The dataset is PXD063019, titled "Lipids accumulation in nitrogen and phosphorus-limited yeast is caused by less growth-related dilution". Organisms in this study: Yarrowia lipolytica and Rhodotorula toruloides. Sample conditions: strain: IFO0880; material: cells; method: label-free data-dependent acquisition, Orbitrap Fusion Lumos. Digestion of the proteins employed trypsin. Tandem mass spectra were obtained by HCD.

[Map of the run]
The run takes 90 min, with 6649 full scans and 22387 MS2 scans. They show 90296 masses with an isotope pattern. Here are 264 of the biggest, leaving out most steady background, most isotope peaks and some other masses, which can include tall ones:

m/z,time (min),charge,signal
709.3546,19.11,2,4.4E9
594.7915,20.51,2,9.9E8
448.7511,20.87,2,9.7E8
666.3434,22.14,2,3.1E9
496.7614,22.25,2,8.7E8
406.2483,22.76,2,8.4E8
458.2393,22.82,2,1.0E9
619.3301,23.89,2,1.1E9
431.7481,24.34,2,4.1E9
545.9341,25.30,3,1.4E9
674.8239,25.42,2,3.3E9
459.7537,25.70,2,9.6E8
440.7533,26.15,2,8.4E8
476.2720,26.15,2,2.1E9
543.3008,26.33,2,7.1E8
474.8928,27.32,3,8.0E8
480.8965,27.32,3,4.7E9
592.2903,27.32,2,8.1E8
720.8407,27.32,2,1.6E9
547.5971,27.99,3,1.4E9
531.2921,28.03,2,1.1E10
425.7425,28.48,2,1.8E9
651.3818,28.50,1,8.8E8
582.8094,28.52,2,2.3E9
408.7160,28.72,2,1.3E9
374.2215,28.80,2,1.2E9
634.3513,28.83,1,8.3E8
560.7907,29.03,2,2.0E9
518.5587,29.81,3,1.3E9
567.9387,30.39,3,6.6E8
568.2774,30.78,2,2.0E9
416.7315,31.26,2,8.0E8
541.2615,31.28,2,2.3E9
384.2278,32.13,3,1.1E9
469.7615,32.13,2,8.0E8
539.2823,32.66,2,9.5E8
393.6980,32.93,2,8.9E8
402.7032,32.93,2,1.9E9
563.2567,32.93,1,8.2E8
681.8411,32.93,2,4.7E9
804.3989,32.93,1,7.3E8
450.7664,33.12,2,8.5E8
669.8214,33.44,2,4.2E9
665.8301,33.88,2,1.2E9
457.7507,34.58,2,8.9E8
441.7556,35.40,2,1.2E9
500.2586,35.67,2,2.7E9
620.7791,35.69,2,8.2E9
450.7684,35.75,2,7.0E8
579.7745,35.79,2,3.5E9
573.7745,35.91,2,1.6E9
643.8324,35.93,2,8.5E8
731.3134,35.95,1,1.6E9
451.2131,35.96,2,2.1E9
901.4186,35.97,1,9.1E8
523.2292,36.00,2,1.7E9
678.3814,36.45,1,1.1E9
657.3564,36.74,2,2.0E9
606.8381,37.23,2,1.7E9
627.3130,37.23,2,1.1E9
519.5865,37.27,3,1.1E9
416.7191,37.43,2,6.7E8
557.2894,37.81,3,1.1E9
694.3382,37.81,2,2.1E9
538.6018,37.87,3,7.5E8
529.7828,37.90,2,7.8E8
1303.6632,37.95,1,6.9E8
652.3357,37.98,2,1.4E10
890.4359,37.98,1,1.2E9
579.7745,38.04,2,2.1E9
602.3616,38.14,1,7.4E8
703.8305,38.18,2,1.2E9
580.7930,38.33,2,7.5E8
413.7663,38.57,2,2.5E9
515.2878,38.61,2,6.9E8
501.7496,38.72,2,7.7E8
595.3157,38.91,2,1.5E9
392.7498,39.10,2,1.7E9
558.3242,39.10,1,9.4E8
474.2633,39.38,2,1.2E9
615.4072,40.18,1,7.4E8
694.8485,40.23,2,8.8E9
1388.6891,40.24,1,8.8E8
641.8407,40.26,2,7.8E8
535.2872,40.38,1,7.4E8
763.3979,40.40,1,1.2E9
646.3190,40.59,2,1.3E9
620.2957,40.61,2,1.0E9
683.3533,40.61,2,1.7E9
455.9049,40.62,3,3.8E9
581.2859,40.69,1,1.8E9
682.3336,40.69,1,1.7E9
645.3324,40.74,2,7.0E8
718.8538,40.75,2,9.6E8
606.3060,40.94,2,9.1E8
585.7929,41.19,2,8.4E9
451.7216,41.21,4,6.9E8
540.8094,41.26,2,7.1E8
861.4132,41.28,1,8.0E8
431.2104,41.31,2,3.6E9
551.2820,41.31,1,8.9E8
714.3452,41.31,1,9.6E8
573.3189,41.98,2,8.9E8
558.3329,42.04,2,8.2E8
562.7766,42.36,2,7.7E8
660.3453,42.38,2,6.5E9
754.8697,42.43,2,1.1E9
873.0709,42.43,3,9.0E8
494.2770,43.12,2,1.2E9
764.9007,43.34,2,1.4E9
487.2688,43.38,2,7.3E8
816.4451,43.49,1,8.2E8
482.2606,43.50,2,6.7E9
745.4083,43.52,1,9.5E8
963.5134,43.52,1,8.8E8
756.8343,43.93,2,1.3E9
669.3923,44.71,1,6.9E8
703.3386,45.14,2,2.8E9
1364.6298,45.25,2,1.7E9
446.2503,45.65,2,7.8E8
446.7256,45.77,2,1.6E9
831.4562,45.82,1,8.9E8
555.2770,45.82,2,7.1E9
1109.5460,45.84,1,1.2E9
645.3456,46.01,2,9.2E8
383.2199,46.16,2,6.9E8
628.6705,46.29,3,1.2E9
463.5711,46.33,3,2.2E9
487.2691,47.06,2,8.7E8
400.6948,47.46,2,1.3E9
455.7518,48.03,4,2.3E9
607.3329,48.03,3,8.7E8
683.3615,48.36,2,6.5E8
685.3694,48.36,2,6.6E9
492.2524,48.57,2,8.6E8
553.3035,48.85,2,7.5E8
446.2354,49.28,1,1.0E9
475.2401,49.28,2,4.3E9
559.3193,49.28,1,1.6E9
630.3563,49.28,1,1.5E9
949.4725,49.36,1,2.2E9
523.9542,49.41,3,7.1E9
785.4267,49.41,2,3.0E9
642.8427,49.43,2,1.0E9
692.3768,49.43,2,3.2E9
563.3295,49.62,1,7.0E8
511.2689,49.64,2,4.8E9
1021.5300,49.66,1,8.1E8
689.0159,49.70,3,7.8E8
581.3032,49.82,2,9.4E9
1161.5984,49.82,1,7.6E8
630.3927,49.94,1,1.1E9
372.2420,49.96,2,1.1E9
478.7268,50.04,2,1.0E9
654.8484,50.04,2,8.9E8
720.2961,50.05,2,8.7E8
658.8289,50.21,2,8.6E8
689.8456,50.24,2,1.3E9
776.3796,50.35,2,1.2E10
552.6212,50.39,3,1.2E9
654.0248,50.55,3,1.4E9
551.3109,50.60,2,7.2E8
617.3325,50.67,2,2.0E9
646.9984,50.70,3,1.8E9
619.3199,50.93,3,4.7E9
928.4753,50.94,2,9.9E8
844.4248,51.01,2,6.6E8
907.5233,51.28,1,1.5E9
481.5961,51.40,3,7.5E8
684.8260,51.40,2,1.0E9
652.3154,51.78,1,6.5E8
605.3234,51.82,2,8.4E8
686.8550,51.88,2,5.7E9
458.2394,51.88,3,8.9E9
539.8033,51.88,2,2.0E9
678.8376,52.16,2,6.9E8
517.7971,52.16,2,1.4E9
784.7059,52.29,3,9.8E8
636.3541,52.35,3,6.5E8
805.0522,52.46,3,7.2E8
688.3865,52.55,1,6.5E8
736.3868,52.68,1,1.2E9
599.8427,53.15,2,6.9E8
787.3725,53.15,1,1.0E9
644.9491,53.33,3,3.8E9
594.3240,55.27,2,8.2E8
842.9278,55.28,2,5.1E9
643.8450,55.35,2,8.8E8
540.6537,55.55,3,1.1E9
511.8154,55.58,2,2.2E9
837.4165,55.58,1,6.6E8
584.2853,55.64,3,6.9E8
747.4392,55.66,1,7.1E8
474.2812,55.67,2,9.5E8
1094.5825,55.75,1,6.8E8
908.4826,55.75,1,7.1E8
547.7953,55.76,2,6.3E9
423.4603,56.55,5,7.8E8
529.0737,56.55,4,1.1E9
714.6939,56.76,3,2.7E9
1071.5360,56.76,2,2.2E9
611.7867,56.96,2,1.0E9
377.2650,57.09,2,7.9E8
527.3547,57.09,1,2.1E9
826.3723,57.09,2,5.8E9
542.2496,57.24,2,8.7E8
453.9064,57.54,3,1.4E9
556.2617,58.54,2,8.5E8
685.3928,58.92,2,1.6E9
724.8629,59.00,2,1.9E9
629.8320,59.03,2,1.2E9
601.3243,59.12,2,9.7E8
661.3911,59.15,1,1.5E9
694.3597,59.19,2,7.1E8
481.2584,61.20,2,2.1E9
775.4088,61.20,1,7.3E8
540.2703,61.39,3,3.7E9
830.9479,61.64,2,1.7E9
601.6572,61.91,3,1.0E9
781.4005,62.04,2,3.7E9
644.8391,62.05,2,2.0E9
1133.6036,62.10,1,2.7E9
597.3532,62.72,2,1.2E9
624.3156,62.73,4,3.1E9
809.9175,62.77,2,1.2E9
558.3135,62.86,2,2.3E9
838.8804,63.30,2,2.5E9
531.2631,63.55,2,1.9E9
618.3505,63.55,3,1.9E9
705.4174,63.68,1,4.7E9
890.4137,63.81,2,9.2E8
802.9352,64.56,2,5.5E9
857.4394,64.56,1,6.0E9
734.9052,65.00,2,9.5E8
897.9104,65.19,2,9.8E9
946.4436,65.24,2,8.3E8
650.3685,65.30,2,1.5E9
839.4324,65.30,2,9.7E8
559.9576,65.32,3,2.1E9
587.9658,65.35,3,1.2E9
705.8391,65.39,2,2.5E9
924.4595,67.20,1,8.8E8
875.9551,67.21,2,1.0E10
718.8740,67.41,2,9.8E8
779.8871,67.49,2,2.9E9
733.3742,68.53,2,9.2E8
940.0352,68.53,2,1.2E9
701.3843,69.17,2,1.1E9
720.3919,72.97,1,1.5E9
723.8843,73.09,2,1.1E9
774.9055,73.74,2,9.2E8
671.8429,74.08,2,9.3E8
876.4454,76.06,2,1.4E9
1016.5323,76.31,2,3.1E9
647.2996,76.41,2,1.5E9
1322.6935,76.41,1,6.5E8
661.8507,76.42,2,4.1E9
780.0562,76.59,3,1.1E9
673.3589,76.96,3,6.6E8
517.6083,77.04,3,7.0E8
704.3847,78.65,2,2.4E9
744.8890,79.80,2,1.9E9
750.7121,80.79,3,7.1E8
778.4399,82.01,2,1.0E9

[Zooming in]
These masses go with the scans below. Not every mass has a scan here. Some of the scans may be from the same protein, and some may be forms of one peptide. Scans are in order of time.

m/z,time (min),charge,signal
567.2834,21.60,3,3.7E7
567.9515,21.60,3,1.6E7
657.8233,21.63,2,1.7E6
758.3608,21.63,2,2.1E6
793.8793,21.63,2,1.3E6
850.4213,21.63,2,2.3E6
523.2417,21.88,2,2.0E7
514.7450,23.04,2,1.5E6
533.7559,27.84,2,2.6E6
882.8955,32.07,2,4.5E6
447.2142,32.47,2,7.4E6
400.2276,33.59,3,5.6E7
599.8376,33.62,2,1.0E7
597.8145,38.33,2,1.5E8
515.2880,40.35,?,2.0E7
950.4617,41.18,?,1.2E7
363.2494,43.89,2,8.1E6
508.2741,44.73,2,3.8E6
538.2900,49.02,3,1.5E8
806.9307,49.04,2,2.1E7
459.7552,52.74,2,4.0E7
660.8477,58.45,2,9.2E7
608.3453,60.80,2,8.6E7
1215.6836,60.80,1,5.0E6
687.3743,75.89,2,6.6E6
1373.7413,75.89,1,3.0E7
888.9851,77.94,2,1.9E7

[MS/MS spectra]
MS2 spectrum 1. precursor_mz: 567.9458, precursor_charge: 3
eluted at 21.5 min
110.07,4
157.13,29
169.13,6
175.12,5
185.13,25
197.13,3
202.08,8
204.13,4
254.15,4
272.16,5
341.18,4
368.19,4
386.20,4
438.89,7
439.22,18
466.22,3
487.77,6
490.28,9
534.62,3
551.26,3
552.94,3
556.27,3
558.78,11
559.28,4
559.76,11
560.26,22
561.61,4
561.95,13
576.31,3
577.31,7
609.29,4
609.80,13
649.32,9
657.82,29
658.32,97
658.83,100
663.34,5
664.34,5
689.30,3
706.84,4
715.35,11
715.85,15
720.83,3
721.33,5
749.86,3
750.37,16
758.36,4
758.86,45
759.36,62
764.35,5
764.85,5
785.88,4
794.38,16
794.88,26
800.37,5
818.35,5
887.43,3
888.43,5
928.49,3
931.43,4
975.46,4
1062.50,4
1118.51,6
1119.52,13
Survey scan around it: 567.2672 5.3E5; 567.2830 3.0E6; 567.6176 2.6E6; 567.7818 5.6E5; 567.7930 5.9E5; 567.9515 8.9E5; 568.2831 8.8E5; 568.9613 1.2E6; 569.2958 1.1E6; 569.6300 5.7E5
Ions assigned: 110.07 (Imm-H) | 157.13 (a2) | 175.12 (y1) | 185.13 (b2) | 254.15 (b3-H2O) | 272.16 (b3) | 341.18 (int PVGS) | 559.28 (y6-NH3) | 559.76 (y12++) | 560.26 (y12++ 13C) | 561.61 (parent-H2O+++) | 561.95 (parent-H2O+++ 13C) | 576.31 (y6) | 577.31 (y6 13C) | 609.29 (y13++) | 609.80 (y13++ 13C) | 649.32 (y14-NH3++) | 657.82 (y14++) | 658.32 (y14++ 13C) | 658.83 (y14++ 13C2) | 663.34 (y7) | 664.34 (y7 13C) | 715.35 (y15++) | 715.85 (y15++ 13C) | 750.37 (y8) | 758.86 (y16++) | 759.36 (y16++ 13C) | 794.38 (y17++) | 794.88 (y17++ 13C) | 887.43 (y9) | 888.43 (y9 13C) | 1118.51 (y12) | 1119.52 (y12 13C)
Assignment: LASN[+0.9840]PVGSSHSSGSSAVR with an M+1 precursor
Confidence in the match: 90%
From: non-specific serine/threonine protein kinase (FGENESH: predicted gene_12.273, A0A0K3CNI5)

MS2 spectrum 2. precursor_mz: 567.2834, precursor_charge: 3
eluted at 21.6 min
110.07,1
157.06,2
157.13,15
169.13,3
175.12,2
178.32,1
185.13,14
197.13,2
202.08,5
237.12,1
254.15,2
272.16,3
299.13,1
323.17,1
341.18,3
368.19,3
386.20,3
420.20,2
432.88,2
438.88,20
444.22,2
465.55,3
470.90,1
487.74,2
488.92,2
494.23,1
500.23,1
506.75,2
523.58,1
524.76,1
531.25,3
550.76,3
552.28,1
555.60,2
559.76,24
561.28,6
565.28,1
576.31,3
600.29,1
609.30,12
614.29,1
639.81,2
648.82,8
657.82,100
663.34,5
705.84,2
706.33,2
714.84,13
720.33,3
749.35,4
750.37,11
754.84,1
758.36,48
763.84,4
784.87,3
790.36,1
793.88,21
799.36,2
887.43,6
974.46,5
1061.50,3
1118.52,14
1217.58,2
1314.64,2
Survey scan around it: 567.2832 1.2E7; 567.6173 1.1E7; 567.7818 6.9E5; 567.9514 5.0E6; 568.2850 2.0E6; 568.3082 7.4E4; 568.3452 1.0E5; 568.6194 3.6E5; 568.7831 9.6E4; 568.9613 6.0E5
Ions assigned: 110.07 (Imm-H) | 157.13 (a2) | 169.13 (int PV-CO) | 175.12 (y1) | 185.13 (b2) | 197.13 (int PV) | 202.08 (int SN) | 254.15 (b3-H2O) | 272.16 (b3) | 299.13 (int SNP) | 323.17 (y7-H2O++) | 341.18 (int PVGS) | 368.19 (b4-H2O) | 386.20 (b4) | 444.22 (y9++) | 487.74 (y10++) | 531.25 (y11++) | 550.76 (y12-H2O++) | 559.76 (y12++) | 561.28 (parent-H2O+++) | 565.28 (int PVGSSH) | 576.31 (y6) | 600.29 (y13-H2O++) | 609.30 (y13++) | 648.82 (y14-H2O++) | 657.82 (y14++) | 663.34 (y7) | 705.84 (y15-H2O++) | 706.33 (y15-NH3++) | 714.84 (y15++) | 749.35 (y16-H2O++) | 750.37 (y8) | 758.36 (y16++) | 784.87 (y17-H2O++) | 793.88 (y17++) | 887.43 (y9) | 974.46 (y10) | 1061.50 (y11) | 1118.52 (y12) | 1217.58 (y13) | 1314.64 (y14)
Assignment: LASNPVGSSHSSGSSAVR
Confidence in the match: 99%
From: non-specific serine/threonine protein kinase (FGENESH: predicted gene_12.273, A0A0K3CNI5)

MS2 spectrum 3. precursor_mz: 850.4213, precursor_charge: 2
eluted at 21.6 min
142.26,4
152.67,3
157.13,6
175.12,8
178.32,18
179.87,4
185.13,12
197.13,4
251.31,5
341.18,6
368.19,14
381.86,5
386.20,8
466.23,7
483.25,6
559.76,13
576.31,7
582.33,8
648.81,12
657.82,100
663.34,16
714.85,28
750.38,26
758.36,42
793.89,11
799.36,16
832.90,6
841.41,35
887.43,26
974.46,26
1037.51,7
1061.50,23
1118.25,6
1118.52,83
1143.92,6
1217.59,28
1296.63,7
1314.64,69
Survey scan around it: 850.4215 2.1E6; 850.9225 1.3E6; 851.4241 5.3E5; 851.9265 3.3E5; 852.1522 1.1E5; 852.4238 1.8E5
Same neutral mass as scan 2, at another charge and at about the same time. Recurring here: scan 2's y12, y12++, y13, y14, y14++, y15++, y16++ and y17++.
Ions assigned: 157.13 (a2) | 175.12 (y1) | 185.13 (b2) | 197.13 (int PV) | 341.18 (int PVGS) | 368.19 (b4-H2O) | 386.20 (b4) | 466.23 (b5-NH3) | 483.25 (b5) | 559.76 (y12++) | 576.31 (y6) | 582.33 (b6) | 648.81 (y14-H2O++) | 657.82 (y14++) | 663.34 (y7) | 714.85 (y15++) | 750.38 (y8) | 758.36 (y16++) | 793.89 (y17++) | 841.41 (parent-H2O++) | 887.43 (y9) | 974.46 (y10) | 1037.51 (b11) | 1061.50 (y11) | 1118.52 (y12) | 1217.59 (y13) | 1296.63 (y14-H2O) | 1314.64 (y14)
Assignment: LASNPVGSSHSSGSSAVR
Confidence in the match: 99%
From: non-specific serine/threonine protein kinase (FGENESH: predicted gene_12.273, A0A0K3CNI5)

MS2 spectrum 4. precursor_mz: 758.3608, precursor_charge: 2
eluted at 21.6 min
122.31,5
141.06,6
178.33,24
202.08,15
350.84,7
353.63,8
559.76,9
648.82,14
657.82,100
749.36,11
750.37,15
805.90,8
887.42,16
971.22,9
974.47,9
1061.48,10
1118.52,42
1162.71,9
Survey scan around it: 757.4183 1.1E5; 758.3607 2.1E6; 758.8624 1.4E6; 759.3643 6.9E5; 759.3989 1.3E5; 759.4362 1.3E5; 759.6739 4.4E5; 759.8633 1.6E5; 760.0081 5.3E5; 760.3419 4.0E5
Relative to scan 3, the neutral mass is about 184.12 Da lighter. The two peak together, so the shorter may have broken off the longer in the ion source. The peaks in common include scan 3's y8, y9, y10, y11, y12, y12++ and y14++. Shifted by that mass: that scan's b4 to 202.08 (b2 here).
Ions assigned: 202.08 (b2) | 559.76 (y12++) | 648.82 (y14-H2O++) | 657.82 (y14++) | 749.36 (parent-H2O++) | 750.37 (y8) | 887.42 (y9) | 974.47 (y10) | 1061.48 (y11) | 1118.52 (y12)
Assignment: SNPVGSSHSSGSSAVR
Confidence in the match: 90%
From: non-specific serine/threonine protein kinase (FGENESH: predicted gene_12.273, A0A0K3CNI5)

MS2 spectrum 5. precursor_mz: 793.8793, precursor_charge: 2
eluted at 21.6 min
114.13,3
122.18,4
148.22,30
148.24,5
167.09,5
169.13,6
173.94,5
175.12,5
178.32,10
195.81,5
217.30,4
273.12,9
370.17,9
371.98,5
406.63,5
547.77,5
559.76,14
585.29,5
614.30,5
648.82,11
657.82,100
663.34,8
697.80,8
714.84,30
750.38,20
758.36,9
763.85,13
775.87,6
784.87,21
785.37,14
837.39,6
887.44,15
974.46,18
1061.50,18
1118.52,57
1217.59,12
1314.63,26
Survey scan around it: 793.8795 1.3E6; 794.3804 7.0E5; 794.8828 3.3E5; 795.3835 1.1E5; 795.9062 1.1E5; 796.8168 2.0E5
Relative to scan 4, this peptide measures about 71.04 Da heavier. The two peak together, so the shorter may have broken off the longer in the ion source. The peaks in common include scan 4's y8, y9, y10, y11, y12, y12++ and y14++. Moved by the same mass: scan 4's b2 to 273.12 (b3 here).
Ions assigned: 175.12 (y1) | 273.12 (b3) | 370.17 (b4) | 559.76 (y12++) | 648.82 (y14-H2O++) | 657.82 (y14++) | 663.34 (y7) | 714.84 (y15++) | 750.38 (y8) | 758.36 (y16++) | 784.87 (parent-H2O++) | 785.37 (parent-NH3++) | 837.39 (b9) | 887.44 (y9) | 974.46 (y10) | 1061.50 (y11) | 1118.52 (y12) | 1217.59 (y13) | 1314.63 (y14)
Assignment: ASNPVGSSHSSGSSAVR
Confidence in the match: 99%
From: non-specific serine/threonine protein kinase (FGENESH: predicted gene_12.273, A0A0K3CNI5)

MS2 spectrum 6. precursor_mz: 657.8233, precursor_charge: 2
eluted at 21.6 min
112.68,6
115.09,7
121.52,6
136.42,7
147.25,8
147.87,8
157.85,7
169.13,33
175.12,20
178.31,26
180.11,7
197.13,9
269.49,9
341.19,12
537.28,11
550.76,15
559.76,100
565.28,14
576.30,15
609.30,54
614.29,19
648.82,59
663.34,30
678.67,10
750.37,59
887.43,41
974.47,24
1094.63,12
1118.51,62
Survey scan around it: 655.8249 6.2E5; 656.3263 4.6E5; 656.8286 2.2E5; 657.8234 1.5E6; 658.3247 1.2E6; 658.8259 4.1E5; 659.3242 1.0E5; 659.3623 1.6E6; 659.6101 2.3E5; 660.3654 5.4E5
Compared with scan 4, the neutral mass is about 201.08 Da lighter. The two peak together, so the shorter may have broken off the longer in the ion source. The peaks in common include scan 4's y8, y9, y10, y12 and y12++.
Ions assigned: 169.13 (a2) | 175.12 (y1) | 197.13 (b2) | 341.19 (b4) | 537.28 (a6) | 550.76 (y12-H2O++) | 559.76 (y12++) | 565.28 (b6) | 576.30 (y6) | 609.30 (y13++) | 648.82 (parent-H2O++) | 663.34 (y7) | 750.37 (y8) | 887.43 (y9) | 974.47 (y10) | 1118.51 (y12)
Assignment: PVGSSHSSGSSAVR
Confidence in the match: 99%
From: non-specific serine/threonine protein kinase (FGENESH: predicted gene_12.273, A0A0K3CNI5)

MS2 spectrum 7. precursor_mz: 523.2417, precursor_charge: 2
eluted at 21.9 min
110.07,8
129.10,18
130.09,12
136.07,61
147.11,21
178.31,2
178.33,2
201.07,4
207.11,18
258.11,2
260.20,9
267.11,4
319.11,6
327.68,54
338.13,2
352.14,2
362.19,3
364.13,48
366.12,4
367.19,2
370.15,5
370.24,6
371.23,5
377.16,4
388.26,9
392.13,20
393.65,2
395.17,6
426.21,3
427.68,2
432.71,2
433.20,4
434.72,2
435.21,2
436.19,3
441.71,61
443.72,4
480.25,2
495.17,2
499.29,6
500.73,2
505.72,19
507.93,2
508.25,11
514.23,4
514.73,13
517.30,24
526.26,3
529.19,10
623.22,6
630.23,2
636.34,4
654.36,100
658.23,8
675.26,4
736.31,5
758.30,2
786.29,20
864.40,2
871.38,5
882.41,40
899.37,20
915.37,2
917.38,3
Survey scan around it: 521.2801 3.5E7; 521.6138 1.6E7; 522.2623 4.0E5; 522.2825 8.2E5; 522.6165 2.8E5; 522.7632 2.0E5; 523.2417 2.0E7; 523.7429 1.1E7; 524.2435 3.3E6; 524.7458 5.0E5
Ions assigned: 110.07 (Imm-H) | 129.10 (y1-H2O) | 130.09 (y1-NH3) | 136.07 (Imm-Y) | 147.11 (y1) | 258.11 (int EQ) | 260.20 (y2) | 267.11 (int HE) | 327.68 (y5++) | 338.13 (int C[+125.0477]H-CO) | 364.13 (a2) | 366.12 (int C[+125.0477]H) | 370.24 (y3-H2O) | 371.23 (y3-NH3) | 377.16 (int HEQ-H2O) | 388.26 (y3) | 392.13 (b2) | 393.65 (b5++) | 395.17 (int HEQ) | 432.71 (y6-H2O++) | 433.20 (y6-NH3++) | 441.71 (y6++) | 495.17 (int C[+125.0477]HE) | 499.29 (y4-H2O) | 508.25 (int HEQL) | 514.23 (parent-H2O++) | 514.73 (parent-NH3++) | 517.30 (y4) | 529.19 (b3) | 623.22 (int C[+125.0477]HEQ) | 630.23 (a4) | 636.34 (y5-H2O) | 654.36 (y5) | 658.23 (b4) | 758.30 (a5) | 786.29 (b5) | 864.40 (y6-H2O) | 871.38 (a6) | 882.41 (y6) | 899.37 (b6)
Assignment: YC[+125.0477]HEQLK
Confidence in the match: 99%
From: fructose-bisphosphate aldolase (FGENESH: predicted gene_7.294, A0A0K3CGG0)

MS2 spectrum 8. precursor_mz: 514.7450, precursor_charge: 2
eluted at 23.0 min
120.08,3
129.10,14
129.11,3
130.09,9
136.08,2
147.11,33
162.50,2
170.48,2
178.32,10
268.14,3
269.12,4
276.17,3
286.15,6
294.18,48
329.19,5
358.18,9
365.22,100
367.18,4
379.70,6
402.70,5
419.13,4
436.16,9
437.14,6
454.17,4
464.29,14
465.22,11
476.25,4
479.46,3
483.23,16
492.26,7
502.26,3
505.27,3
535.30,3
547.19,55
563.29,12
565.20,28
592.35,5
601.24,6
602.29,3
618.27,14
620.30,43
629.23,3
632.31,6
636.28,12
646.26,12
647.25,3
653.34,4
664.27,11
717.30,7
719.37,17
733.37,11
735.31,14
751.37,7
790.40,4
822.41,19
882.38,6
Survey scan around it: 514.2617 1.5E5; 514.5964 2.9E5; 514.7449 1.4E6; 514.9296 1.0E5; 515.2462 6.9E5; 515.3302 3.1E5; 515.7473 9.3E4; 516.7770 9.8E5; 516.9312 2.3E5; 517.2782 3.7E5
Ions assigned: 120.08 (Imm-F) | 129.10 (y1-H2O) | 130.09 (y1-NH3) | 147.11 (y1) | 268.14 (b2-H2O) | 269.12 (b2-NH3) | 276.17 (y2-H2O) | 286.15 (b2) | 294.18 (y2) | 365.22 (y3) | 419.13 (b3-H2O) | 436.16 (int RC[+47.9847]Q) | 437.14 (b3) | 464.29 (y4) | 547.19 (b4-H2O) | 565.20 (b4) | 592.35 (y5) | 636.28 (a5) | 646.26 (b5-H2O) | 647.25 (b5-NH3) | 664.27 (b5) | 717.30 (b6-H2O) | 735.31 (b6) | 882.38 (b7)
Assignment: ERC[+47.9847]QVAFK
Confidence in the match: 90%
From: fructose-bisphosphate aldolase (FGENESH: predicted gene_7.294, A0A0K3CGG0)

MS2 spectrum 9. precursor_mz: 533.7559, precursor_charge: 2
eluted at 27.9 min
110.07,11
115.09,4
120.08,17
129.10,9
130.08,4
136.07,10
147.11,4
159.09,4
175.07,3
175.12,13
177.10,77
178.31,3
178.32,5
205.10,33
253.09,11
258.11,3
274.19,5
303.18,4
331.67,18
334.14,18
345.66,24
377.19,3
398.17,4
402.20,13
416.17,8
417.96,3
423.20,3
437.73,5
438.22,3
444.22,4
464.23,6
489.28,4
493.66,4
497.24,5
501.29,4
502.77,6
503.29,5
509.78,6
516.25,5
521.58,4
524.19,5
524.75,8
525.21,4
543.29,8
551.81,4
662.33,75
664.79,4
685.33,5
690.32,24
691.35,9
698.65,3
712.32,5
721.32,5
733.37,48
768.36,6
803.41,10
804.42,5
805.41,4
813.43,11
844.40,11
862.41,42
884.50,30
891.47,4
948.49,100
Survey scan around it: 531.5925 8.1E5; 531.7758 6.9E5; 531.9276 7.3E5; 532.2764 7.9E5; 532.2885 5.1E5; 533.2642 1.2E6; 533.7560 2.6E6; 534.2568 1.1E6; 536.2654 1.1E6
Ions assigned: 120.08 (Imm-F) | 129.10 (y1-H2O) | 130.08 (y1-NH3) | 147.11 (y1) | 177.10 (a2) | 205.10 (b2) | 331.67 (y6++) | 334.14 (b3) | 377.19 (y3) | 423.20 (y8-NH3++) | 464.23 (y4) | 524.75 (parent-H2O++) | 662.33 (y6) | 733.37 (y7) | 844.40 (y8-H2O) | 862.41 (y8)
Assignment: GFEAPTSTEK
Confidence in the match: 85%
From: TAF13 containing protein (Rt10032_c16g5609, A0A511KMH5)

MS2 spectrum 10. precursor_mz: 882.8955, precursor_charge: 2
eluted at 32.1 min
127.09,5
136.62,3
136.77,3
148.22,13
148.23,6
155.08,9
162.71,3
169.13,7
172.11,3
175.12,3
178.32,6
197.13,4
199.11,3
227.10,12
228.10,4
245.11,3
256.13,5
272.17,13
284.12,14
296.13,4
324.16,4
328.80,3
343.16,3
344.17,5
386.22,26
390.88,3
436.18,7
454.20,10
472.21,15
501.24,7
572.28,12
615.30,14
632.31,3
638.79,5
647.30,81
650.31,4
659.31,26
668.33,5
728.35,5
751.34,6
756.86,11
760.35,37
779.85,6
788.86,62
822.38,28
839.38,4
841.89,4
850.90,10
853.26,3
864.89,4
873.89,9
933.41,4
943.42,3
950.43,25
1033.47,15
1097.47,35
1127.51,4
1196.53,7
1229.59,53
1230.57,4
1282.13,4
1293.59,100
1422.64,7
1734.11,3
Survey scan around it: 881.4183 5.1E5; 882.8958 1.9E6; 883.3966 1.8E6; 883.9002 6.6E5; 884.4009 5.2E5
Ions assigned: 127.09 (int GP-CO) | 155.08 (int GP) | 169.13 (int PV-CO) | 175.12 (y1) | 197.13 (int PV) | 199.11 (int PE-CO) | 227.10 (int PE) | 228.10 (b3-H2O) | 256.13 (int TGP) | 272.17 (y2) | 284.12 (int GPE) | 324.16 (int PEP) | 343.16 (b4) | 344.17 (int PVM[+15.9949]) | 386.22 (y3) | 454.20 (b5-H2O) | 472.21 (b5) | 501.24 (y4) | 572.28 (y5) | 615.30 (y11-CH4SO++) | 638.79 (y11-NH3++) | 647.30 (y11++) | 650.31 (b7-H2O) | 659.31 (y6) | 668.33 (b7) | 728.35 (y13-CH4SO++) | 751.34 (y13-H2O++) | 756.86 (y14-CH4SO++) | 760.35 (y13++) | 779.85 (y14-H2O++) | 788.86 (y14++) | 822.38 (y7) | 839.38 (y15++) | 850.90 (parent-CH4SO++) | 873.89 (parent-H2O++) | 933.41 (y8-NH3) | 943.42 (b9) | 950.43 (y8) | 1033.47 (y9-CH4SO) | 1097.47 (y9) | 1196.53 (y10) | 1229.59 (y11-CH4SO) | 1293.59 (y11) | 1422.64 (y12)
Assignment: STGPEPVM[+15.9949]QYSADNPR
Confidence in the match: 99%
From: Nucleotide-diphospho-sugar transferase domain-containing protein (AAT19DRAFT_10902, A0A2S9ZYA6)

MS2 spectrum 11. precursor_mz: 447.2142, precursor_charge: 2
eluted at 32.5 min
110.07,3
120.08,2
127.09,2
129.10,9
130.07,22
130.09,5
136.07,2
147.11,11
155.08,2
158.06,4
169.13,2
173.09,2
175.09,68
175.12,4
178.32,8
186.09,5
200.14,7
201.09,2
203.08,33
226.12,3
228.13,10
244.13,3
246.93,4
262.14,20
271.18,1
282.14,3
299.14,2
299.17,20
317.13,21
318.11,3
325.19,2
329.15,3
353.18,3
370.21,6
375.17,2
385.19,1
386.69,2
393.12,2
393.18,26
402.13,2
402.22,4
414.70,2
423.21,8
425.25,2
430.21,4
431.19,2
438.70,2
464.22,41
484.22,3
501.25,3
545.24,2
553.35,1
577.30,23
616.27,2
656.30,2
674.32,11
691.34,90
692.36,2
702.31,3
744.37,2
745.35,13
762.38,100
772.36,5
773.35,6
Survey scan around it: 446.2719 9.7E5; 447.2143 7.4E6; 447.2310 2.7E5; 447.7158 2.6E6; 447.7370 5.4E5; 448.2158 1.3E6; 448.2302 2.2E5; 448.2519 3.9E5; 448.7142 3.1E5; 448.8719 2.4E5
Ions assigned: 129.10 (y1-H2O) | 130.09 (y1-NH3) | 147.11 (y1) | 175.09 (a2) | 186.09 (int AN) | 200.14 (int NL-CO) | 203.08 (b2) | 228.13 (int NL) | 244.13 (y2-H2O) | 262.14 (y2) | 299.17 (int ANL) | 317.13 (b3) | 318.11 (int AMD) | 370.21 (int ANLA) | 375.17 (y3-H2O) | 393.18 (y3) | 402.22 (a4) | 430.21 (b4) | 431.19 (int LAMD) | 438.70 (parent-NH3++) | 464.22 (y4) | 484.22 (b5-NH3) | 501.25 (b5) | 577.30 (y5) | 674.32 (y6-NH3) | 691.34 (y6) | 744.37 (y7-H2O) | 745.35 (y7-NH3) | 762.38 (y7)
Assignment: MANLAMDK
Confidence in the match: 99%
From: fructose-bisphosphate aldolase (FGENESH: predicted gene_7.294, A0A0K3CGG0)

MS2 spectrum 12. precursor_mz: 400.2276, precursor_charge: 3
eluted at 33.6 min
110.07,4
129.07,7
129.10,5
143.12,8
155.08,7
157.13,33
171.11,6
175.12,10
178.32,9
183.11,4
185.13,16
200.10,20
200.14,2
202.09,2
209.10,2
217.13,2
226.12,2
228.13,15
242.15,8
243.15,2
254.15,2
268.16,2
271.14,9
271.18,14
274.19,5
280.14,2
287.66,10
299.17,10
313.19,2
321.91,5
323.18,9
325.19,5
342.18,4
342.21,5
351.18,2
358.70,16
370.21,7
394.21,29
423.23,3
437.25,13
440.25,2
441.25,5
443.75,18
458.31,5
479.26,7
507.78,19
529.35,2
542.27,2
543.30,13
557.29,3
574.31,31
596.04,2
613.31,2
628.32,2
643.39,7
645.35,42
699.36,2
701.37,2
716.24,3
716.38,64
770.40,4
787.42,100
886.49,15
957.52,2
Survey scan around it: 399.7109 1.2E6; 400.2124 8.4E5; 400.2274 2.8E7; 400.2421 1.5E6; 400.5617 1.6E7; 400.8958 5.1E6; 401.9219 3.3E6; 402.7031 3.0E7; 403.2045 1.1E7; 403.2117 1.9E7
Ions assigned: 110.07 (Imm-H) | 129.07 (int AG) | 143.12 (int AV-CO) | 157.13 (a2) | 171.11 (int AV) | 175.12 (y1) | 185.13 (b2) | 200.10 (int AGA) | 209.10 (int AH) | 228.13 (int GAV) | 242.15 (b3) | 274.19 (y2) | 280.14 (int AAH) | 287.66 (y4++) | 299.17 (int AGAV) | 313.19 (b4) | 323.18 (y5++) | 351.18 (int AAAH) | 358.70 (y6++) | 394.21 (y7++) | 437.25 (y3) | 443.75 (y8++) | 479.26 (y9++) | 507.78 (y10++) | 543.30 (y11++) | 557.29 (y4-NH3) | 574.31 (y4) | 628.32 (y5-NH3) | 645.35 (y5) | 699.36 (y6-NH3) | 716.38 (y6) | 787.42 (y7) | 886.49 (y8) | 957.52 (y9)
Assignment: IAGAVAAAHYVR
Confidence in the match: 99%
From: fructose-bisphosphate aldolase (FGENESH: predicted gene_7.294, A0A0K3CGG0)

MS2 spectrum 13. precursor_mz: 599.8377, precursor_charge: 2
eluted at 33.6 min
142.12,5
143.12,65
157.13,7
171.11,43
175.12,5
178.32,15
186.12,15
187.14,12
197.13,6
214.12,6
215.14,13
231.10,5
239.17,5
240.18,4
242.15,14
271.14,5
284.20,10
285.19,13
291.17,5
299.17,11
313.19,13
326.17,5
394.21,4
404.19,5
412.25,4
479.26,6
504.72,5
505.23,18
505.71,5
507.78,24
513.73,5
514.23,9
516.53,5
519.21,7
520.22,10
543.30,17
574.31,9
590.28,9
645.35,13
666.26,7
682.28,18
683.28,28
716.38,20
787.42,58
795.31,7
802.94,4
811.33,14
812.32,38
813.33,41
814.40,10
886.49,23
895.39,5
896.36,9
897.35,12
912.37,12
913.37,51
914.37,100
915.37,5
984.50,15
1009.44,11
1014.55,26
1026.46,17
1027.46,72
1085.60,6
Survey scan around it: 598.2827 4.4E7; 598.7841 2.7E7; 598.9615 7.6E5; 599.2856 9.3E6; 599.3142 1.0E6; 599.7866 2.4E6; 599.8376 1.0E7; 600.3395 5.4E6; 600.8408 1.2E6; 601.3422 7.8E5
The same neutral mass as scan 12, in a different charge state and at about the same time. The peaks in common include scan 12's y5, y6, y7, y7++, y8, y9++, y10++ and y11++.
Ions assigned: 157.13 (a2) | 175.12 (y1) | 214.12 (int AAA) | 242.15 (b3) | 285.19 (a4) | 299.17 (int AGAV) | 313.19 (b4) | 394.21 (y7++) | 412.25 (b5) | 479.26 (y9++) | 507.78 (y10++) | 543.30 (y11++) | 574.31 (y4) | 645.35 (y5) | 716.38 (y6) | 787.42 (y7) | 886.49 (y8) | 1014.55 (y10)
Assignment: IAGAVAAAHYVR
Confidence in the match: 99%
From: fructose-bisphosphate aldolase (FGENESH: predicted gene_7.294, A0A0K3CGG0)

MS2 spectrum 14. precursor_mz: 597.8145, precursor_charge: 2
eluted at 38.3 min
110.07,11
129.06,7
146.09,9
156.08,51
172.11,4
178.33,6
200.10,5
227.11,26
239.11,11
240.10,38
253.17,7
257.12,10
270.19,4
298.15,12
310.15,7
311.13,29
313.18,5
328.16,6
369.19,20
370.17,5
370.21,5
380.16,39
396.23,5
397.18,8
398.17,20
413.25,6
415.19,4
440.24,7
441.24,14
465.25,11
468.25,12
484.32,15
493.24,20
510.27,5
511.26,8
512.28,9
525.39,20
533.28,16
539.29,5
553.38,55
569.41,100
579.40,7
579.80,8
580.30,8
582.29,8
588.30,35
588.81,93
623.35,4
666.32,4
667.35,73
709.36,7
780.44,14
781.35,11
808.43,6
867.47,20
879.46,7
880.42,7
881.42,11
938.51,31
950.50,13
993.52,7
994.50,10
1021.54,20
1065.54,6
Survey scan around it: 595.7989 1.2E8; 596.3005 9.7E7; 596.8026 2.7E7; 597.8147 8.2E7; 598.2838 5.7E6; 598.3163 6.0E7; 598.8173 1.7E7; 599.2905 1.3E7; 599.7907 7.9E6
Ions assigned: 110.07 (Imm-H) | 129.06 (int AG) | 156.08 (y1) | 172.11 (int QA-CO) | 200.10 (int QA) | 227.11 (y2) | 239.11 (b2-H2O) | 240.10 (b2-NH3) | 257.12 (b2) | 298.15 (y3) | 310.15 (b3-H2O) | 311.13 (b3-NH3) | 313.18 (int IAGA) | 328.16 (b3) | 369.19 (y4) | 397.18 (b4-H2O) | 398.17 (b4-NH3) | 415.19 (b4) | 468.25 (y5) | 510.27 (b5-H2O) | 511.26 (b5-NH3) | 539.29 (y6) | 582.29 (b6-NH3) | 588.81 (parent-H2O++) | 667.35 (y8) | 709.36 (b8-H2O) | 780.44 (y9) | 808.43 (b9-H2O) | 867.47 (y10) | 879.46 (b10-H2O) | 938.51 (y11) | 950.50 (b11-H2O) | 1021.54 (b12-H2O)
Assignment: QQASIAGAVAAAH
Confidence in the match: 99%
From: fructose-bisphosphate aldolase (FGENESH: predicted gene_7.294, A0A0K3CGG0)

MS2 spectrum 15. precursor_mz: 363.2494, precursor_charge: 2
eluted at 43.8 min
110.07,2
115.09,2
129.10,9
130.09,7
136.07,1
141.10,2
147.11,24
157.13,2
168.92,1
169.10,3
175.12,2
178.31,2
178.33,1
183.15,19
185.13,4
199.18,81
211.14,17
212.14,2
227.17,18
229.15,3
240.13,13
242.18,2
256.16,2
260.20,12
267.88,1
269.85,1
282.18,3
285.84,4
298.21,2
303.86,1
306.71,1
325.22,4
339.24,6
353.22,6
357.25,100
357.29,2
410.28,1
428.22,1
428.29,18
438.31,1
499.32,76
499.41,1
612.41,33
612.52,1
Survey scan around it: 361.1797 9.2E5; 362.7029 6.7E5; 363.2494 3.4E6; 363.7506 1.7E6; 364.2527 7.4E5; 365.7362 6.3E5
Ions assigned: 129.10 (y1-H2O) | 130.09 (y1-NH3) | 141.10 (int AP-CO) | 147.11 (y1) | 157.13 (int LA-CO) | 169.10 (int AP) | 183.15 (int PL-CO) | 185.13 (int LA) | 199.18 (a2) | 211.14 (int PL) | 212.14 (int PL 13C) | 227.17 (b2) | 240.13 (int AAP) | 242.18 (y2-H2O) | 256.16 (int LAA) | 260.20 (y2) | 282.18 (int APL) | 298.21 (b3) | 306.71 (y6++) | 339.24 (y3-H2O) | 353.22 (int LAAP) | 357.25 (y3) | 410.28 (y4-H2O) | 428.29 (y4) | 499.32 (y5) | 612.41 (y6)
Assignment: LLAAPLK
Confidence in the match: 95%
From: fructose-bisphosphate aldolase (FGENESH: predicted gene_7.294, A0A0K3CGG0)

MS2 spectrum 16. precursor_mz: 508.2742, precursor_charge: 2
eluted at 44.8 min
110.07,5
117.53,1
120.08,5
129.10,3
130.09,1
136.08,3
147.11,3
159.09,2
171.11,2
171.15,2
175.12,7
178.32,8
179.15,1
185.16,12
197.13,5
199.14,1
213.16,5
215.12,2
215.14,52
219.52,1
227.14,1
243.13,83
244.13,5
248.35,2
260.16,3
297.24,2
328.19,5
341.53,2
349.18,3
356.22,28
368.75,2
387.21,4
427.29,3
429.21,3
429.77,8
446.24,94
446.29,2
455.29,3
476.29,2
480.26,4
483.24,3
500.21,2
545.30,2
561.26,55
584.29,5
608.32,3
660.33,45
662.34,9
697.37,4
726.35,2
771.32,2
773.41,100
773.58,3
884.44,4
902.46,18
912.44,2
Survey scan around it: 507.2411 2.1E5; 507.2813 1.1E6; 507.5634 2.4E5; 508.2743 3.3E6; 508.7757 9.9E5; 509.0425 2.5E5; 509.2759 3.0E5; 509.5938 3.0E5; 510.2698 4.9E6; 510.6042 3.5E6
Ions assigned: 175.12 (y1) | 185.16 (int LV-CO) | 213.16 (int LV) | 215.14 (a2) | 243.13 (b2) | 328.19 (int LVD) | 349.18 (y3) | 356.22 (b3) | 387.21 (y7++) | 427.29 (a4) | 429.21 (y4-NH3) | 446.24 (y4) | 455.29 (b4) | 561.26 (y5) | 660.33 (y6) | 773.41 (y7) | 884.44 (y8-H2O) | 902.46 (y8)
Assignment: LELVDPSSR
Confidence in the match: 99%
From: F-box domain-containing protein (FGENESH: predicted gene_10.273, A0A0K3CM81)

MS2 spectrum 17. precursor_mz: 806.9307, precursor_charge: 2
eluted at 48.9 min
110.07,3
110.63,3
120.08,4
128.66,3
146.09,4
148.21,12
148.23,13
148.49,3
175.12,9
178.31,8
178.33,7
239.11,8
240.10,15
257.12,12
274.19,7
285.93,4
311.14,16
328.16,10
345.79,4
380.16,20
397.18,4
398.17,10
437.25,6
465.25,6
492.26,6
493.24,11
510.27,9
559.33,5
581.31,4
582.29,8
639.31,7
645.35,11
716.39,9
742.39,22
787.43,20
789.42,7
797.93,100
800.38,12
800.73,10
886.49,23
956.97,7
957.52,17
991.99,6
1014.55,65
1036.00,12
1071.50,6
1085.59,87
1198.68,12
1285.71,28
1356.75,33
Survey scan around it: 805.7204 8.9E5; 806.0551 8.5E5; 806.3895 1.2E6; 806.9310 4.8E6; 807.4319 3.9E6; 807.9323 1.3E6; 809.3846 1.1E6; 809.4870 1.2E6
Compared with scan 12, the neutral mass is about 414.19 Da heavier. Shared peaks include scan 12's y1, y2, y3, y5, y6, y7, y8 and y9.
Ions assigned: 110.07 (Imm-H) | 175.12 (y1) | 239.11 (b2-H2O) | 240.10 (b2-NH3) | 257.12 (b2) | 274.19 (y2) | 311.14 (b3-NH3) | 328.16 (b3) | 397.18 (b4-H2O) | 398.17 (b4-NH3) | 437.25 (y3) | 510.27 (b5-H2O) | 581.31 (b6-H2O) | 582.29 (b6-NH3) | 639.31 (b7-NH3) | 645.35 (y5) | 716.39 (y6) | 787.43 (y7) | 797.93 (parent-H2O++) | 886.49 (y8) | 957.52 (y9) | 1014.55 (y10) | 1085.59 (y11) | 1198.68 (y12) | 1285.71 (y13) | 1356.75 (y14)
Assignment: QQASIAGAVAAAHYVR
Confidence in the match: 99%
From: fructose-bisphosphate aldolase (FGENESH: predicted gene_7.294, A0A0K3CGG0)

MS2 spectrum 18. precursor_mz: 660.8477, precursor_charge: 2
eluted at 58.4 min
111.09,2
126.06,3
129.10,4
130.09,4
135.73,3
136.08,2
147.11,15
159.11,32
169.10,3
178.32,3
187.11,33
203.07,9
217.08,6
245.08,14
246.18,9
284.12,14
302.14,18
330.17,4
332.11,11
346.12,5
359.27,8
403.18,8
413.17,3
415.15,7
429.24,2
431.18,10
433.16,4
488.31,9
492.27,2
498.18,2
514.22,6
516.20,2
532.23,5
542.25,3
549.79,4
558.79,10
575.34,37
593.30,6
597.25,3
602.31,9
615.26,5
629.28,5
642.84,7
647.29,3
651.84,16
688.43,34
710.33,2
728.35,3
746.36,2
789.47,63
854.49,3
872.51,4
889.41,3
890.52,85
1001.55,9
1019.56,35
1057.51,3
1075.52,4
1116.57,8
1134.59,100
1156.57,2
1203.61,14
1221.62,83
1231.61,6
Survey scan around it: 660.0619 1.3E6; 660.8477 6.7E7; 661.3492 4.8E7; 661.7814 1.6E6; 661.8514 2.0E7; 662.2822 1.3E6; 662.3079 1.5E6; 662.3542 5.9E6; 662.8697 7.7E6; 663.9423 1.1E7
Ions assigned: 129.10 (y1-H2O) | 130.09 (y1-NH3) | 147.11 (y1) | 159.11 (a2) | 169.10 (b2-H2O) | 187.11 (b2) | 203.07 (int SD) | 217.08 (int SE) | 245.08 (int DE) | 246.18 (y2) | 284.12 (b3-H2O) | 302.14 (b3) | 330.17 (int LSE) | 332.11 (int SDE) | 346.12 (int DET) | 359.27 (y3) | 403.18 (a4) | 413.17 (b4-H2O) | 429.24 (int SELV) | 431.18 (b4) | 433.16 (int SDET) | 488.31 (y4) | 514.22 (b5-H2O) | 532.23 (b5) | 558.79 (y10-H2O++) | 575.34 (y5) | 602.31 (y11-H2O++) | 615.26 (b6-H2O) | 651.84 (parent-H2O++) | 688.43 (y6) | 728.35 (b7-H2O) | 746.36 (b7) | 789.47 (y7) | 872.51 (y8-H2O) | 890.52 (y8) | 1001.55 (y9-H2O) | 1019.56 (y9) | 1057.51 (b10-H2O) | 1075.52 (b10) | 1116.57 (y10-H2O) | 1134.59 (y10) | 1156.57 (b11-H2O) | 1203.61 (y11-H2O) | 1221.62 (y11)
Assignment: VSDETTLSELVK
Confidence in the match: 99%
From: Alcohol acetyltransferase (AAT19DRAFT_13960, A0A2T0AAA6)

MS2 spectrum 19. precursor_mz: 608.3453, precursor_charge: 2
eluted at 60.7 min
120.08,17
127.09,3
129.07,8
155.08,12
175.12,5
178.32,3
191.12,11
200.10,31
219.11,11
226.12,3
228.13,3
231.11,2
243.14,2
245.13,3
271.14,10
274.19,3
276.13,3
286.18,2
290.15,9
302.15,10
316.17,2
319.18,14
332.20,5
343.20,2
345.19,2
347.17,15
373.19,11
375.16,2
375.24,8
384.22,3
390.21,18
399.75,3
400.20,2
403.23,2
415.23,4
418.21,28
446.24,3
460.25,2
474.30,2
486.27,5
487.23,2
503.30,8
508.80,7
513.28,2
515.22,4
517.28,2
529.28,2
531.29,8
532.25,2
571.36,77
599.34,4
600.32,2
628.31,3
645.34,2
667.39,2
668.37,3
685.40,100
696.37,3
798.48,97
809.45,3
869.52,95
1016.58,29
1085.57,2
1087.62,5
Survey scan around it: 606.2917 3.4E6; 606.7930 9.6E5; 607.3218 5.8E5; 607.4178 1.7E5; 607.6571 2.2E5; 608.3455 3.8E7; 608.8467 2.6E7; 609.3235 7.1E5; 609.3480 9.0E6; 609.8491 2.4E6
Ions assigned: 120.08 (Imm-F) | 129.07 (b2) | 175.12 (y1) | 191.12 (int AF-CO) | 200.10 (b3) | 219.11 (int AF) | 228.13 (int IN) | 274.19 (y2) | 290.15 (int AAF) | 319.18 (a4) | 332.20 (int FAI) | 343.20 (y6++) | 347.17 (b4) | 375.24 (y3) | 390.21 (a5) | 399.75 (y7++) | 400.20 (b5-H2O) | 418.21 (b5) | 446.24 (int FAIN) | 474.30 (y4) | 503.30 (a6) | 508.80 (y9++) | 513.28 (b6-H2O) | 531.29 (b6) | 571.36 (y5) | 599.34 (parent-H2O++) | 628.31 (b7-NH3) | 645.34 (b7) | 667.39 (y6-H2O) | 668.37 (y6-NH3) | 685.40 (y6) | 798.48 (y7) | 869.52 (y8) | 1016.58 (y9) | 1087.62 (y10)
Assignment: GAAFAINPVTVR
Confidence in the match: 99%
From: Alcohol acetyltransferase (AAT19DRAFT_13960, A0A2T0AAA6)

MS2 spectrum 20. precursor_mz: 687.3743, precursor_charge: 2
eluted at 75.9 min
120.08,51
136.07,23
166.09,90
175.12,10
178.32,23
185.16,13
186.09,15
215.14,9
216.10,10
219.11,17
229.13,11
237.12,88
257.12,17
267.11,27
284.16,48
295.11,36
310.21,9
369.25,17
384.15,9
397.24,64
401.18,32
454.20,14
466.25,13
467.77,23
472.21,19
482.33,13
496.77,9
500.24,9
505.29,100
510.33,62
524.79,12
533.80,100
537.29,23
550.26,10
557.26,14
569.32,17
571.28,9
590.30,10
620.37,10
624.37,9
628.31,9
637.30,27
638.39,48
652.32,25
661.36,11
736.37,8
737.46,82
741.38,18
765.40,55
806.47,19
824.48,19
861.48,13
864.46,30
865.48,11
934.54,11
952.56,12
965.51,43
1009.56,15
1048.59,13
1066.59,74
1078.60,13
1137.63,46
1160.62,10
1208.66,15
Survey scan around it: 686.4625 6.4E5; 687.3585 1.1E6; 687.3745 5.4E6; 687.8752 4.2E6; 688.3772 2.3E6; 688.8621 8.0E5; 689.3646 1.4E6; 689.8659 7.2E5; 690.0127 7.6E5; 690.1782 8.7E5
Ions assigned: 120.08 (Imm-F) | 166.09 (y1) | 186.09 (int QG) | 216.10 (int SQ) | 219.11 (y2-H2O) | 237.12 (y2) | 257.12 (int GGAA) | 284.16 (b3) | 310.21 (int PVI) | 369.25 (a4) | 397.24 (b4) | 482.33 (a5) | 510.33 (b5) | 550.26 (y6) | 620.37 (b6-H2O) | 637.30 (y7) | 638.39 (b6) | 736.37 (y8) | 737.46 (b7) | 806.47 (b8-H2O) | 824.48 (b8) | 934.54 (b9-H2O) | 952.56 (b9) | 1009.56 (b10) | 1048.59 (b11-H2O) | 1066.59 (b11) | 1137.63 (b12) | 1208.66 (b13)
Assignment: SPVIIQVSQGGAAF
Confidence in the match: 99%
From: fructose-bisphosphate aldolase (FGENESH: predicted gene_7.294, A0A0K3CGG0)

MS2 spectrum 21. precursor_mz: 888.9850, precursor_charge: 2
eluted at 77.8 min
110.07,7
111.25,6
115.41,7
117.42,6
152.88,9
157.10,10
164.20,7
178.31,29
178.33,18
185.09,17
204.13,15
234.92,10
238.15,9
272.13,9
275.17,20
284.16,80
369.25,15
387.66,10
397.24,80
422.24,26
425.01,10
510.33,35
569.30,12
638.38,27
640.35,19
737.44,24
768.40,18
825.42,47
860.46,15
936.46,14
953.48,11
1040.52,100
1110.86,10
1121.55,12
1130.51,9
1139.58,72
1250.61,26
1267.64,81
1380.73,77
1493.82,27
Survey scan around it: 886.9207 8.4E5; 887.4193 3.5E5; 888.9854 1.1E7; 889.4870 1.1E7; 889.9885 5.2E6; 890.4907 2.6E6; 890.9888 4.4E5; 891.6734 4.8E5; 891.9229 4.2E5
Against scan 20, the neutral mass is about 403.22 Da heavier. Recurring here: scan 20's b3, b4, b5, b6 and b7. Shifted by that mass: that scan's y1 to 569.30 (y5 here), y2 to 640.35 (y6 here), y6 to 953.48 (y10 here), y7 to 1040.52 (y11 here), y8 to 1139.58 (y12 here).
Ions assigned: 157.10 (a2) | 185.09 (b2) | 204.13 (y2) | 275.17 (y3) | 284.16 (b3) | 369.25 (a4) | 397.24 (b4) | 422.24 (y4) | 510.33 (b5) | 569.30 (y5) | 638.38 (b6) | 640.35 (y6) | 737.44 (b7) | 768.40 (y8) | 825.42 (y9) | 936.46 (y10-NH3) | 953.48 (y10) | 1040.52 (y11) | 1139.58 (y12) | 1250.61 (y13-NH3) | 1267.64 (y13) | 1380.73 (y14) | 1493.82 (y15)
Assignment: SPVIIQVSQGGAAFFAGK
Confidence in the match: 99%
From: fructose-bisphosphate aldolase (FGENESH: predicted gene_7.294, A0A0K3CGG0)

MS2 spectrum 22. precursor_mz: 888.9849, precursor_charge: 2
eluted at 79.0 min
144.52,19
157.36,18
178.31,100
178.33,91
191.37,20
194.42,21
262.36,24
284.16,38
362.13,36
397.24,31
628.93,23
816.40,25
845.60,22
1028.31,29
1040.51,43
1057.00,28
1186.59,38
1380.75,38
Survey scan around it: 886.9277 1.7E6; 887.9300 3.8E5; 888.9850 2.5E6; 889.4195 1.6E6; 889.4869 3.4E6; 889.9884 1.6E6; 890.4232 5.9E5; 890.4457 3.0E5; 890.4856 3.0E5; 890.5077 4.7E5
The same precursor as scan 21. Shared peaks include scan 21's b3, b4, y11 and y14.
Ions assigned: 284.16 (b3) | 397.24 (b4) | 1040.51 (y11) | 1380.75 (y14)
Assignment: SPVIIQVSQGGAAFFAGK
Confidence in the match: 50%
From: fructose-bisphosphate aldolase (FGENESH: predicted gene_7.294, A0A0K3CGG0), if the peptide is right

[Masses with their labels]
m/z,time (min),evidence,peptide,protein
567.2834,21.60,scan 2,LASNPVGSSHSSGSSAVR,non-specific serine/threonine protein kinase (A0A0K3CNI5)
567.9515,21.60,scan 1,LASN[+0.9840]PVGSSHSSGSSAVR with an M+1 precursor,non-specific serine/threonine protein kinase (A0A0K3CNI5)
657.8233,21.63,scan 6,PVGSSHSSGSSAVR,non-specific serine/threonine protein kinase (A0A0K3CNI5)
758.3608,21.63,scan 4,SNPVGSSHSSGSSAVR,non-specific serine/threonine protein kinase (A0A0K3CNI5)
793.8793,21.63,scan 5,ASNPVGSSHSSGSSAVR,non-specific serine/threonine protein kinase (A0A0K3CNI5)
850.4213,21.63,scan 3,LASNPVGSSHSSGSSAVR,non-specific serine/threonine protein kinase (A0A0K3CNI5)
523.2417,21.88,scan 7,YC[+125.0477]HEQLK,fructose-bisphosphate aldolase (A0A0K3CGG0)
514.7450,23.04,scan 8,ERC[+47.9847]QVAFK,fructose-bisphosphate aldolase (A0A0K3CGG0)
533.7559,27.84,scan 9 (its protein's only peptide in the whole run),GFEAPTSTEK,TAF13 containing protein (A0A511KMH5) (rests on one peptide)
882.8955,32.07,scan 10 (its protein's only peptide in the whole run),STGPEPVM[+15.9949]QYSADNPR,Nucleotide-diphospho-sugar transferase domain-containing protein (A0A2S9ZYA6) (rests on one peptide)
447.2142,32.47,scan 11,MANLAMDK,fructose-bisphosphate aldolase (A0A0K3CGG0)
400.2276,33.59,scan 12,IAGAVAAAHYVR,fructose-bisphosphate aldolase (A0A0K3CGG0)
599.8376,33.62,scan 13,IAGAVAAAHYVR,fructose-bisphosphate aldolase (A0A0K3CGG0)
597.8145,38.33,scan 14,QQASIAGAVAAAH,fructose-bisphosphate aldolase (A0A0K3CGG0)
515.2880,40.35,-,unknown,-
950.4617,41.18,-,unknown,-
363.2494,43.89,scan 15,LLAAPLK,fructose-bisphosphate aldolase (A0A0K3CGG0)
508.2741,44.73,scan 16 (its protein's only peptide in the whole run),LELVDPSSR,F-box domain-containing protein (A0A0K3CM81) (rests on one peptide)
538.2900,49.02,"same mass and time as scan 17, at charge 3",QQASIAGAVAAAHYVR,fructose-bisphosphate aldolase (A0A0K3CGG0)
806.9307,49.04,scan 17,QQASIAGAVAAAHYVR,fructose-bisphosphate aldolase (A0A0K3CGG0)
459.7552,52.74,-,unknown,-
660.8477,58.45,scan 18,VSDETTLSELVK,Alcohol acetyltransferase (A0A2T0AAA6)
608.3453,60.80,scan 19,GAAFAINPVTVR,Alcohol acetyltransferase (A0A2T0AAA6)
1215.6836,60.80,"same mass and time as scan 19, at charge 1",GAAFAINPVTVR,Alcohol acetyltransferase (A0A2T0AAA6)
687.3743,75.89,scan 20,SPVIIQVSQGGAAF,fructose-bisphosphate aldolase (A0A0K3CGG0)
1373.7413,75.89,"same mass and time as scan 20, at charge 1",SPVIIQVSQGGAAF,fructose-bisphosphate aldolase (A0A0K3CGG0)
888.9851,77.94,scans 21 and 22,SPVIIQVSQGGAAFFAGK,fructose-bisphosphate aldolase (A0A0K3CGG0)

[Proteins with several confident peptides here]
- Scans 1, 2, 3, 4, 5 and 6: 4 peptides of non-specific serine/threonine protein kinase (FGENESH: predicted gene_12.273, A0A0K3CNI5). These scans cover residues 213-230 of its 811 residues.
- Scans 7, 8, 11, 12, 13, 14, 15, 17, 20 and 21: 9 peptides of fructose-bisphosphate aldolase (FGENESH: predicted gene_7.294, A0A0K3CGG0). These scans cover residues 155-161, 172-179, 401-418, 425-440, 593-599 and 690-697 of its 705 residues. Scan 22 may belong here too.
- Scans 18 and 19: 2 peptides of Alcohol acetyltransferase (AAT19DRAFT_13960, A0A2T0AAA6). These scans cover residues 408-419 and 458-469 of its 470 residues.